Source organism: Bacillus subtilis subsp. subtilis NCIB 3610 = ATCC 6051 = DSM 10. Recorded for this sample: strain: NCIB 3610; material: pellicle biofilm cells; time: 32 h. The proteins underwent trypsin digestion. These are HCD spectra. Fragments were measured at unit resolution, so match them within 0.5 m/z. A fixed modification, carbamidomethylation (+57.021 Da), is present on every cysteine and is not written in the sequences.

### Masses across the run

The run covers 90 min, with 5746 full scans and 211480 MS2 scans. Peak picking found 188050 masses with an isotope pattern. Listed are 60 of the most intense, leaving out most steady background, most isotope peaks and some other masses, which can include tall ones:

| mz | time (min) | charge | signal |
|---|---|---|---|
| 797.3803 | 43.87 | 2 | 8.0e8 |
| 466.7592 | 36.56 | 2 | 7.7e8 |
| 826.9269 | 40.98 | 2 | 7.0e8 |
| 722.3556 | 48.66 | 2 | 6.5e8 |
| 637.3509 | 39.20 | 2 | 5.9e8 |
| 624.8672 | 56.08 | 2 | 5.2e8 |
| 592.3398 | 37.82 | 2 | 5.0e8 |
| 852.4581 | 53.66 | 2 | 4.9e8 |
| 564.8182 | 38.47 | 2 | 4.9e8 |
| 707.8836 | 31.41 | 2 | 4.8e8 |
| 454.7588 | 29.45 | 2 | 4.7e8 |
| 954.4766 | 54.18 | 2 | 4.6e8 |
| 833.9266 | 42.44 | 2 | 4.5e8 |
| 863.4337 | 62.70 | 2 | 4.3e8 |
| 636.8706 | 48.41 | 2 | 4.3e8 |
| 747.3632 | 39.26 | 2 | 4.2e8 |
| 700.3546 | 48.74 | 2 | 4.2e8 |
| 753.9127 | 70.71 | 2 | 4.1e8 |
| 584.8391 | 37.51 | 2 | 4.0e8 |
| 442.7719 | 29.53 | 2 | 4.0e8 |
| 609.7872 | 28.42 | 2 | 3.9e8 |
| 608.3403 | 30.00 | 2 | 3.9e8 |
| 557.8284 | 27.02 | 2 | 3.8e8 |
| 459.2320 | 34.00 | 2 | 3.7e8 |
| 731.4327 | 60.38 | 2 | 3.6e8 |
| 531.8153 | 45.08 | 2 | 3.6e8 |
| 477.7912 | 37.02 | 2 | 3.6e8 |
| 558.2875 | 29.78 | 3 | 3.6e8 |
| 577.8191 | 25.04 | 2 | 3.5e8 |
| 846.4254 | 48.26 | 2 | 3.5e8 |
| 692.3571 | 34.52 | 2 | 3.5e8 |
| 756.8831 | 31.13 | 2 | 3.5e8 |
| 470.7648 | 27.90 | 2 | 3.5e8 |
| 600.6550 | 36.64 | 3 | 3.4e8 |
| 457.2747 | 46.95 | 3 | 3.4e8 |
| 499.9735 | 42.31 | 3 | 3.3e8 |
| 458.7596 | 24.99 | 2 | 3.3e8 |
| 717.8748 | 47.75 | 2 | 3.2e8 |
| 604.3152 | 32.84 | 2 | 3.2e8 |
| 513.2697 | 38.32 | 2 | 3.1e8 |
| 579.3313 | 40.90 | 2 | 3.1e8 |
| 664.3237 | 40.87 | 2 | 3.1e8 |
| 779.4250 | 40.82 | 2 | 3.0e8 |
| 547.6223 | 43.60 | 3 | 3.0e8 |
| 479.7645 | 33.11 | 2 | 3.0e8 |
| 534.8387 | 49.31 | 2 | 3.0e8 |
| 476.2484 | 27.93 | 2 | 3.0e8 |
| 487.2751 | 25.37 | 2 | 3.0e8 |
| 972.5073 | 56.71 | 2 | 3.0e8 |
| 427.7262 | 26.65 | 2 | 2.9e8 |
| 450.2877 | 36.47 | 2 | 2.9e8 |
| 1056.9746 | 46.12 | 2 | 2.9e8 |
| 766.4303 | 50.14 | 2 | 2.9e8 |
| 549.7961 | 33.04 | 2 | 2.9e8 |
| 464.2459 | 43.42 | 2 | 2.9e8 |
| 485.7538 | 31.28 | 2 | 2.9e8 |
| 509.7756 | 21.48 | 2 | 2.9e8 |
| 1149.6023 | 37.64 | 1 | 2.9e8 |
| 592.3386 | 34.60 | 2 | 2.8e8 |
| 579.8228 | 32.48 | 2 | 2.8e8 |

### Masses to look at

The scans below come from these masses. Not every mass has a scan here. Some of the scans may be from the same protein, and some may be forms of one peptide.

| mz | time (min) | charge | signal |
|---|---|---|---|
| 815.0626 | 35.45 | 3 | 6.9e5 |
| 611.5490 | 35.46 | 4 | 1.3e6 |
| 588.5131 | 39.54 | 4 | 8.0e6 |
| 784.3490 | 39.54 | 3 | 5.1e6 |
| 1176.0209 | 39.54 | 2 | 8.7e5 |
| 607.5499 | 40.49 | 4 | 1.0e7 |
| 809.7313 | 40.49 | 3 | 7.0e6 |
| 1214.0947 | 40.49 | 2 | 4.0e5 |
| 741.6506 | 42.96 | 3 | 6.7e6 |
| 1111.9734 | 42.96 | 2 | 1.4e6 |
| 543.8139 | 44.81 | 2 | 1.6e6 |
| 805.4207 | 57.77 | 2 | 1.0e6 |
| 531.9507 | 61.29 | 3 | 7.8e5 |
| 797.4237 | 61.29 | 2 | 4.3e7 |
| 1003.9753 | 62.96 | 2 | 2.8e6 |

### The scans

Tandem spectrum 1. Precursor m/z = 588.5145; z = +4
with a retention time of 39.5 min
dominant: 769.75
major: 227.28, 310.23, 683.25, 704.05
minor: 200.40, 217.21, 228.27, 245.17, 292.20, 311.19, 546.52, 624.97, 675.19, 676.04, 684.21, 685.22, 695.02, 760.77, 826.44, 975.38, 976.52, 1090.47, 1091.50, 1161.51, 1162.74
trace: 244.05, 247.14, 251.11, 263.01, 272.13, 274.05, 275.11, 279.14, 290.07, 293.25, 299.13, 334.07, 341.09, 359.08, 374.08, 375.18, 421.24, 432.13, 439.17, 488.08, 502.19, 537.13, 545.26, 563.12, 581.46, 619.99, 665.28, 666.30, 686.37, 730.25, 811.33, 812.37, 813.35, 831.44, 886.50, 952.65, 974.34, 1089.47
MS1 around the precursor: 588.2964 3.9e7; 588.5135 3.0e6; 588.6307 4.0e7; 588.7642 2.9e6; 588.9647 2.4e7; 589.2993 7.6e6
Potential peptides:
1) GIYDDQEEYFHDMAQAYKK, probability 90%
Protein: Uncharacterized protein YxjH (yxjH, P42319)
Identified fragments: 275.11 [y_2+] | 334.07 [b_3+] | 546.52 [y_9++] | 619.99 [y_10++]

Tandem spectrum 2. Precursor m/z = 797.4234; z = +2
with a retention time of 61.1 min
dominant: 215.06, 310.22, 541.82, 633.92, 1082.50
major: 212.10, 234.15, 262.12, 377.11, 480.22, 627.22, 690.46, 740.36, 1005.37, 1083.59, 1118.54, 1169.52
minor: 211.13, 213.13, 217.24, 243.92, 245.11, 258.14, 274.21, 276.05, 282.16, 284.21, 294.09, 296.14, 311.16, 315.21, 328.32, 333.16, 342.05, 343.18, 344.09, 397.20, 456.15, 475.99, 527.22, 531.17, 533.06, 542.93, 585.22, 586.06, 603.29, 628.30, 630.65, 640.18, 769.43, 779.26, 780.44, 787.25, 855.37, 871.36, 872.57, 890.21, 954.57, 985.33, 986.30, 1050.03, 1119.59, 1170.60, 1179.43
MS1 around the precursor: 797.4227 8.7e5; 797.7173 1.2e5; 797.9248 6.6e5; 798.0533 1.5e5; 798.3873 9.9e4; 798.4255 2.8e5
Potential peptides:
1) LTIPSPNMLFFGEK, probability 99%
Protein: Uncharacterized protein YxjH (yxjH, P42319)
Identified fragments: 215.06 [b_2+] | 258.14 [y_2-H2O+] | 276.05 [y_2+] | 310.22 [b_3-H2O+] | 328.32 [b_3+] | 333.16 [y_3+] | 397.20 [a_4+] | 480.22 [y_4+] | 541.82 [y_9++] | 585.22 [y_10++] | 627.22 [y_5+] | 628.30 [y_5+ isotope] | 633.92 [y_11++] | 690.46 [y_12++] | 740.36 [y_6+] | 871.36 [y_7+] | 985.33 [y_8+] | 986.30 [y_8+ isotope] | 1082.50 [y_9+] | 1083.59 [y_9+ isotope] | 1169.52 [y_10+] | 1170.60 [y_10+ isotope]

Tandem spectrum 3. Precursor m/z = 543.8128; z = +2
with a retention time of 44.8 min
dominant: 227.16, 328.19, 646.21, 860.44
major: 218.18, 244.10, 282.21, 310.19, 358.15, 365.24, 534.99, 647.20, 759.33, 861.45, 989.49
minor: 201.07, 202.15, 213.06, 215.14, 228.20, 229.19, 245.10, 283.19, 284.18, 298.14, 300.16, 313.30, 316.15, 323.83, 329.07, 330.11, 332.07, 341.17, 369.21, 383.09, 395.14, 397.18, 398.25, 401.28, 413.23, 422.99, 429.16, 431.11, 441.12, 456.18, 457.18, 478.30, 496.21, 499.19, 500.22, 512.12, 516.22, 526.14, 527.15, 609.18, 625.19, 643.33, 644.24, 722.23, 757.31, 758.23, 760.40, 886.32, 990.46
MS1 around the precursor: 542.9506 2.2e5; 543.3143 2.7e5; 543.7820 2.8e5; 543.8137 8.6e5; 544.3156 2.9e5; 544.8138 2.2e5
Potential peptides:
1) PETLPAIFAK, probability 99%
Protein: Uncharacterized protein YxjH (yxjH, P42319)
Identified fragments: 201.07 [y_2-NH3+] | 218.18 [y_2+] | 227.16 [b_2+] | 300.16 [a_3+] | 310.19 [b_3-H2O+] | 323.83 [y_6++] | 328.19 [b_3+] | 365.24 [y_3+] | 413.23 [a_4+] | 431.11 [y_8++] | 441.12 [b_4+] | 478.30 [y_4+] | 534.99 [prec-H2O++] | 609.18 [b_6+] | 646.21 [y_6+] | 647.20 [y_6+ isotope] | 722.23 [b_7+] | 759.33 [y_7+] | 760.40 [y_7+ isotope] | 860.44 [y_8+] | 861.45 [y_8+ isotope] | 989.49 [y_9+] | 990.46 [y_9+ isotope]

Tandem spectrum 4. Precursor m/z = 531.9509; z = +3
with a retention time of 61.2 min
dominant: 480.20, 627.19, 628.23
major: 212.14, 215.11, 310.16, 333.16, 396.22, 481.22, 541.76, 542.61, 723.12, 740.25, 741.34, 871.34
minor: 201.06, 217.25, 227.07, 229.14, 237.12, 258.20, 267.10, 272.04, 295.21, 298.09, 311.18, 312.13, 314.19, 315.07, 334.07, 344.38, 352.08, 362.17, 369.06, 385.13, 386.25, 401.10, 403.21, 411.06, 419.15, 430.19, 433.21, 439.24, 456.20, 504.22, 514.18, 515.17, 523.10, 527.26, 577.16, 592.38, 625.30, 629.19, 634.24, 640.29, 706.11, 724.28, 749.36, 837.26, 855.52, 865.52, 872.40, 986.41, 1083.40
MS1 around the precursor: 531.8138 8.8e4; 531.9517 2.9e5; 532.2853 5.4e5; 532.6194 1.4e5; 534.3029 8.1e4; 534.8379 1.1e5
Same neutral mass as scan 2, in a different charge state and at about the same time. Recurring here: that scan's b_2+, y_3+, y_4+, y_5+, y_6+, y_7+ and y_9++.
Potential peptides:
1) LTIPSPNMLFFGEK, probability 99%
Protein: Uncharacterized protein YxjH (yxjH, P42319)
Identified fragments: 215.11 [b_2+] | 310.16 [b_3-H2O+] | 314.19 [y_5++] | 333.16 [y_3+] | 362.17 [b_7++] | 480.20 [y_4+] | 541.76 [y_9++] | 627.19 [y_5+] | 723.12 [b_7+] | 740.25 [y_6+] | 871.34 [y_7+]

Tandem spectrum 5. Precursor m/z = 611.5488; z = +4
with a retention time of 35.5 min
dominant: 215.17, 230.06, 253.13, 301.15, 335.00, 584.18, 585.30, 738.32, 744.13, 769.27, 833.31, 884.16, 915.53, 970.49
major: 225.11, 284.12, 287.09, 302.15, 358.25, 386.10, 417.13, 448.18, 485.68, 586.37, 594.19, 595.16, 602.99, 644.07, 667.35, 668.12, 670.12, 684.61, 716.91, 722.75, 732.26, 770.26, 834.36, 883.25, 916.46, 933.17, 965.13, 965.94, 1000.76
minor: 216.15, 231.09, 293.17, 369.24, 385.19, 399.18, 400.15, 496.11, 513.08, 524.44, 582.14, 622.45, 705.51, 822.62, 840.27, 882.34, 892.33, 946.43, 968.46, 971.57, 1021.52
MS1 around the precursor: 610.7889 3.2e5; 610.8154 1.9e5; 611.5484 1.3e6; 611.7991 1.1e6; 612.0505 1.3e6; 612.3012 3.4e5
Potential peptides:
1) TINDAVADRPDDLTITM(ox)HICR, probability 99%
Protein: Uncharacterized protein YxjH (yxjH, P42319)
Identified fragments: 215.17 [b_2+] | 293.17 [y_4++] | 301.15 [a_3+] | 335.00 [y_2+] | 417.13 [y_6++] | 448.18 [y_3+] | 524.44 [y_8++] | 585.30 [y_4+] | 586.37 [y_4+ isotope] | 667.35 [b_7-H2O+ or y_17+++] | 732.26 [y_5+] | 744.13 [y_12++ or y_19+++] | 822.62 [y_13++] | 833.31 [y_6+] | 834.36 [y_6+ isotope] | 915.53 [y_15++] | 946.43 [y_7+] | 965.13 [y_16++] | 1000.76 [y_17++]

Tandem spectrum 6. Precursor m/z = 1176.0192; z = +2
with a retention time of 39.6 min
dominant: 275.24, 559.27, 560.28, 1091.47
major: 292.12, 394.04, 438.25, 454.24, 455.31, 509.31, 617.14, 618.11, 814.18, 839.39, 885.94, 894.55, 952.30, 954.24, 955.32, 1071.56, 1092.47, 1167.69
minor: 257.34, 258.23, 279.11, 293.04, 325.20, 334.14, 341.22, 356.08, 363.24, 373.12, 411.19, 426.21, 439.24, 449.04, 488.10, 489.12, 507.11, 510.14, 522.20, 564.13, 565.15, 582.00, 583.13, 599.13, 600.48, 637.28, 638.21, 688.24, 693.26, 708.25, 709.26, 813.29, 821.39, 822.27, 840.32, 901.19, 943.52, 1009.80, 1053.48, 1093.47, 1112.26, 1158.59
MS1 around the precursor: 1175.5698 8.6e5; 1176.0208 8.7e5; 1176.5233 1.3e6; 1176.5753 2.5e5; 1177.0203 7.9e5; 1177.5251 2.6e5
Potential peptides:
1) GIYDDQEEYFHDMAQAYKK, probability 99%
Protein: Uncharacterized protein YxjH (yxjH, P42319)
Identified fragments: 275.24 [y_2+] | 334.14 [b_3+] | 438.25 [y_3+] | 439.24 [y_3+ isotope] | 449.04 [b_4+] | 509.31 [y_4+] | 510.14 [y_4+ isotope] | 564.13 [b_5+] | 637.28 [y_5+] | 708.25 [y_6+] | 821.39 [y_7-H2O+ or b_7+] | 839.39 [y_7+] | 840.32 [y_7+ isotope] | 894.55 [y_14++] | 954.24 [y_8+] | 955.32 [y_8+ isotope] | 1091.47 [y_9+] | 1092.47 [y_9+ isotope]

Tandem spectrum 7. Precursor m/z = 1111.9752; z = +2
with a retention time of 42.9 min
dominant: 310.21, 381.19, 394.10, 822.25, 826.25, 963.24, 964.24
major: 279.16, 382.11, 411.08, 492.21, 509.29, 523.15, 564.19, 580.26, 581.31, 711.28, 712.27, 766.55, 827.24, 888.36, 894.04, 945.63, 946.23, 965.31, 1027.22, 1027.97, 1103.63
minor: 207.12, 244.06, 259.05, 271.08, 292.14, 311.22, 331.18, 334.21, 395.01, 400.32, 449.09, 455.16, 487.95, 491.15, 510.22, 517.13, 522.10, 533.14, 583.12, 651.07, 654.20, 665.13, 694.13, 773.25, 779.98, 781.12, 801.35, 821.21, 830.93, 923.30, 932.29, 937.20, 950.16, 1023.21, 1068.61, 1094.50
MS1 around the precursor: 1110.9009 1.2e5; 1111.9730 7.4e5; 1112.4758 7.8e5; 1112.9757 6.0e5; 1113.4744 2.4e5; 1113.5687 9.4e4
Against scan 6, this peptide measures about 128.09 Da lighter. Shared peaks include that scan's b_3+, b_4+ and b_5+. Shifted by that mass: that scan's y_3+ to 310.21 (y_2+ here), y_4+ to 381.19 (y_3+ here), y_5+ to 509.29 (y_4+ here), y_6+ to 580.26 (y_5+ here), y_7+ to 711.28 (y_6+ here).
Potential peptides:
1) GIYDDQEEYFHDMAQAYK, probability 99%
Protein: Uncharacterized protein YxjH (yxjH, P42319)
Identified fragments: 292.14 [y_2-H2O+] | 310.21 [y_2+] | 334.21 [b_3+] | 381.19 [y_3+] | 449.09 [b_4+] | 491.15 [y_4-H2O+] | 492.21 [y_4-NH3+] | 509.29 [y_4+] | 510.22 [y_4+ isotope] | 564.19 [b_5+] | 580.26 [y_5+] | 711.28 [y_6+] | 712.27 [y_6+ isotope] | 821.21 [b_7+] | 822.25 [b_13++] | 826.25 [y_7+] | 827.24 [y_7+ isotope] | 932.29 [b_8-H2O+] | 963.24 [y_8+] | 1027.22 [y_16++]

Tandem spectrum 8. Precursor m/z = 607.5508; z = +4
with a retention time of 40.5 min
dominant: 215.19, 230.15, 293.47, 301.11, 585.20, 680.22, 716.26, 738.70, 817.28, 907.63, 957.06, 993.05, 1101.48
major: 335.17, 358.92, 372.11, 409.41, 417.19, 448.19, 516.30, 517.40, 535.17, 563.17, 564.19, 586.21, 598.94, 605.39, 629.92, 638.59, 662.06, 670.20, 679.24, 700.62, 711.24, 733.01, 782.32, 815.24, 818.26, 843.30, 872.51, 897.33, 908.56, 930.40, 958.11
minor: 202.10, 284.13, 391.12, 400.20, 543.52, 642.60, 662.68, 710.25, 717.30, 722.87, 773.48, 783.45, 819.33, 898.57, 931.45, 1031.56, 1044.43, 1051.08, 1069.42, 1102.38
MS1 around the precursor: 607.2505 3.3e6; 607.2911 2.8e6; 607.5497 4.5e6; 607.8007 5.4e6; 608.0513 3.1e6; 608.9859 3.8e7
Relative to scan 5, the neutral mass is about 15.99 Da lighter. The peaks in common include scan 5's b_2+, y_2+, y_3+ and y_4+. Moved by the same mass, divided by the ion's charge: scan 5's y_5+ to 716.26, y_6+ to 817.28, y_7+ to 930.40, y_8++ to 516.30, y_15++ to 907.63.
Potential peptides:
1) TINDAVADRPDDLTITMHICR, probability 99%
Protein: Uncharacterized protein YxjH (yxjH, P42319)
Identified fragments: 215.19 [b_2+] | 301.11 [a_3+] | 335.17 [y_2+] | 448.19 [y_3+] | 516.30 [y_8++] | 543.52 [y_13+++] | 585.20 [y_4+] | 586.21 [y_4+ isotope] | 605.39 [y_15+++] | 638.59 [y_16+++] | 642.60 [b_12++] | 662.06 [y_17+++] | 700.62 [y_18+++] | 716.26 [y_5+] | 717.30 [y_5+ isotope] | 782.32 [b_8-H2O+] | 817.28 [y_6+] | 818.26 [y_6+ isotope] | 907.63 [y_15++] | 930.40 [y_7+] | 931.45 [y_7+ isotope] | 957.06 [y_16++] | 1031.56 [y_8+]

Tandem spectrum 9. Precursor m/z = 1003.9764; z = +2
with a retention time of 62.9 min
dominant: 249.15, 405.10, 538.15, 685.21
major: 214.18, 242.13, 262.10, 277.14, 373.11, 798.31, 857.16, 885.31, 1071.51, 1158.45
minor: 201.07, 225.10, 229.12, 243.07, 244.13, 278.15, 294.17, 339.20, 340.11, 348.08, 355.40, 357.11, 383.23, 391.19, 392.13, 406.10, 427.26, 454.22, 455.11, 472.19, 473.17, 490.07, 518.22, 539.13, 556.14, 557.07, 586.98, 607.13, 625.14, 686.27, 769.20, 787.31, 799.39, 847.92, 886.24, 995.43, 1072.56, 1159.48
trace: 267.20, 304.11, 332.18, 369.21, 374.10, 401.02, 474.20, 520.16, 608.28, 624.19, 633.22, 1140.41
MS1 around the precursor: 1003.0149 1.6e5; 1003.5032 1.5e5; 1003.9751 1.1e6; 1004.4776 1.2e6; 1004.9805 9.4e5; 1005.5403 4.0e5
Potential peptides:
1) YLQLDDTSWSLFFEDK, probability 99%
Protein: Uncharacterized protein YxjH (yxjH, P42319)
Identified fragments: 249.15 [a_2+] | 262.10 [y_2+] | 277.14 [b_2+] | 373.11 [y_3-H2O+] | 391.19 [y_3+] | 405.10 [b_3+] | 406.10 [b_3+ isotope] | 518.22 [b_4+] | 520.16 [y_4-H2O+] | 538.15 [y_4+] | 539.13 [y_4+ isotope] | 633.22 [b_5+] | 685.21 [y_5+] | 686.27 [y_5+ isotope] | 798.31 [y_6+] | 799.39 [y_6+ isotope] | 885.31 [y_7+] | 886.24 [y_7+ isotope] | 1071.51 [y_8+] | 1072.56 [y_8+ isotope] | 1140.41 [y_9-H2O+] | 1158.45 [y_9+] | 1159.48 [y_9+ isotope]

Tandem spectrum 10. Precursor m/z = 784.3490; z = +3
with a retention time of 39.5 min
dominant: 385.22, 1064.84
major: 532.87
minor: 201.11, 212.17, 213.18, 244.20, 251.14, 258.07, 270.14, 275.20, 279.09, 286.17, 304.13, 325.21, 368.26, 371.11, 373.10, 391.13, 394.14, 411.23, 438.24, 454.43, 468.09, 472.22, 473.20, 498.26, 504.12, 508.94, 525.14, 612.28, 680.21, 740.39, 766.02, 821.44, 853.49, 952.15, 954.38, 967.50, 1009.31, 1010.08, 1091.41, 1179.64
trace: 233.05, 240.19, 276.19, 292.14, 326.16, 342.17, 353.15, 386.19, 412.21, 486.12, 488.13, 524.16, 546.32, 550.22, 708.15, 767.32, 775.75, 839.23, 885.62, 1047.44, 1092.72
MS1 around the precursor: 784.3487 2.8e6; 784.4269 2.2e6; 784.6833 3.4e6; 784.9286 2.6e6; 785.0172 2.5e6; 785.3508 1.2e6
Same neutral mass as scan 6, at another charge and at about the same time. The peaks in common include scan 6's y_2+, y_3+ and y_8+.
Potential peptides:
1) GIYDDQEEYFHDMAQAYKK, probability 90%
Protein: Uncharacterized protein YxjH (yxjH, P42319)
Identified fragments: 258.07 [y_2-NH3+] | 275.20 [y_2+] | 411.23 [b_7++ or y_7-H2O++] | 438.24 [y_3+] | 766.02 [y_12++] | 952.15 [y_15++] | 954.38 [y_8+] | 1091.41 [y_9+ or y_17++]

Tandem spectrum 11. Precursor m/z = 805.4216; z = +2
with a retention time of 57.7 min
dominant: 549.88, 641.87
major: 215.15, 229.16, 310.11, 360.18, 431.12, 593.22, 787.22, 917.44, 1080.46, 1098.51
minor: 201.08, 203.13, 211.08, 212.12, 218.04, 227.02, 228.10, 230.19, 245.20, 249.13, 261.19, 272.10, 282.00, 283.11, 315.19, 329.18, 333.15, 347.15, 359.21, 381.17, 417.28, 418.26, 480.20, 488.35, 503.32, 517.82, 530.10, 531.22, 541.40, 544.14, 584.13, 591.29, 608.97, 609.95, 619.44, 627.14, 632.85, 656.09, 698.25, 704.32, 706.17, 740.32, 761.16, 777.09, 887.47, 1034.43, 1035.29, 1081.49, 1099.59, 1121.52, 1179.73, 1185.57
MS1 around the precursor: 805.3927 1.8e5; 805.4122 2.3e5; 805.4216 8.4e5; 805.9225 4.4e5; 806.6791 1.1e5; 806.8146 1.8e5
Compared with scan 2, the neutral mass is about 16.00 Da heavier. The peaks in common include that scan's b_2+, y_3+, y_4+ and y_6+. Moved by the same mass, divided by the ion's charge: that scan's y_7+ to 887.47, y_9+ to 1098.51, y_9++ to 549.88, y_10+ to 1185.57, y_10++ to 593.22.
Potential peptides:
1) LTIPSPNM(ox)LFFGEK, probability 99%
Protein: Uncharacterized protein YxjH (yxjH, P42319)
Identified fragments: 215.15 [b_2+] | 310.11 [b_3-H2O+] | 315.19 [y_3-H2O+] | 333.15 [y_3+] | 480.20 [y_4+] | 549.88 [y_9++] | 591.29 [b_6-H2O+] | 593.22 [y_10++] | 632.85 [y_11-H2O++] | 641.87 [y_11++] | 698.25 [y_12++] | 740.32 [y_6+] | 887.47 [y_7+] | 1080.46 [y_9-H2O+] | 1098.51 [y_9+] | 1099.59 [y_9+ isotope] | 1185.57 [y_10+]

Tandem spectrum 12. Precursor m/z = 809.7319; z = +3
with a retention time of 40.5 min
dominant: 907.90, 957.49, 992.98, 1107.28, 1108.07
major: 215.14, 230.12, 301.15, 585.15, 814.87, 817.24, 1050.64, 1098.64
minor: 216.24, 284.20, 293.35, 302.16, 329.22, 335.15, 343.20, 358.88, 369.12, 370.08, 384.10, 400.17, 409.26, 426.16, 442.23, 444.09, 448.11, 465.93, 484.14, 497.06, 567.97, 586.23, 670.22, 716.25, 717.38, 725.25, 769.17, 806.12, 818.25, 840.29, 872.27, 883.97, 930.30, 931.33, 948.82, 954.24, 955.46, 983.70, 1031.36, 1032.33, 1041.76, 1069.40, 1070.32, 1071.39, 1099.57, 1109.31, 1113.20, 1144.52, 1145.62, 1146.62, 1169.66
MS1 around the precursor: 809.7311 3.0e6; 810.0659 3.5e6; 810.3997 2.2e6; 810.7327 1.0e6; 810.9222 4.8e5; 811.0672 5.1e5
Same neutral mass as scan 8, in a different charge state and at about the same time. The peaks in common include scan 8's y_2+, y_3+, y_4+, y_5+, y_6+, y_7+, y_8+ and y_15++.
Potential peptides:
1) TINDAVADRPDDLTITMHICR, probability 99%
Protein: Uncharacterized protein YxjH (yxjH, P42319)
Identified fragments: 215.14 [b_2+] | 293.35 [y_4++] | 301.15 [a_3+] | 329.22 [b_3+] | 335.15 [y_2+] | 409.26 [y_6++] | 426.16 [b_4-H2O+] | 444.09 [b_4+] | 448.11 [y_3+] | 497.06 [b_5-H2O+] | 585.15 [y_4+] | 586.23 [y_4+ isotope] | 716.25 [y_5+] | 717.38 [y_5+ isotope] | 814.87 [y_13++] | 817.24 [y_6+] | 818.25 [y_6+ isotope] | 907.90 [y_15++] | 930.30 [y_7+] | 992.98 [y_17++] | 1031.36 [y_8+] | 1107.28 [y_19++] | 1144.52 [y_9+] | 1145.62 [y_9+ isotope]

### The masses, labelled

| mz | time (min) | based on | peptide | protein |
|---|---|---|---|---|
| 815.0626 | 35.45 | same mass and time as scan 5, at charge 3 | TINDAVADRPDDLTITM(ox)HICR | yxjH |
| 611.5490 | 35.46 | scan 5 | TINDAVADRPDDLTITM(ox)HICR | yxjH |
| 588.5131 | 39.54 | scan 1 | GIYDDQEEYFHDMAQAYKK | yxjH |
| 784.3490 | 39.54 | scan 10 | GIYDDQEEYFHDMAQAYKK | yxjH |
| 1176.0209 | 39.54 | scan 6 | GIYDDQEEYFHDMAQAYKK | yxjH |
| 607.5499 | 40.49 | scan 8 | TINDAVADRPDDLTITMHICR | yxjH |
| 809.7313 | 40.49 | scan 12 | TINDAVADRPDDLTITMHICR | yxjH |
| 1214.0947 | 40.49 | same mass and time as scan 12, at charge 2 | TINDAVADRPDDLTITMHICR | yxjH |
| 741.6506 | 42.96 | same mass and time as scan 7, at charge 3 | GIYDDQEEYFHDMAQAYK | yxjH |
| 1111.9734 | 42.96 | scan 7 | GIYDDQEEYFHDMAQAYK | yxjH |
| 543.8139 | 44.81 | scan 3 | PETLPAIFAK | yxjH |
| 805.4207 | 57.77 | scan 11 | LTIPSPNM(ox)LFFGEK | yxjH |
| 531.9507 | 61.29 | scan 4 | LTIPSPNMLFFGEK | yxjH |
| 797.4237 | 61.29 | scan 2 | LTIPSPNMLFFGEK | yxjH |
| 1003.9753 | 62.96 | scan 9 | YLQLDDTSWSLFFEDK | yxjH |

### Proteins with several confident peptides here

- Scans 1, 2, 3, 4, 5, 6, 7, 8, 9, 10, 11 and 12: 6 peptides of Uncharacterized protein YxjH (yxjH, P42319). These scans cover residues 147-160, 164-182, 194-209 and 221-251 of its 377 residues.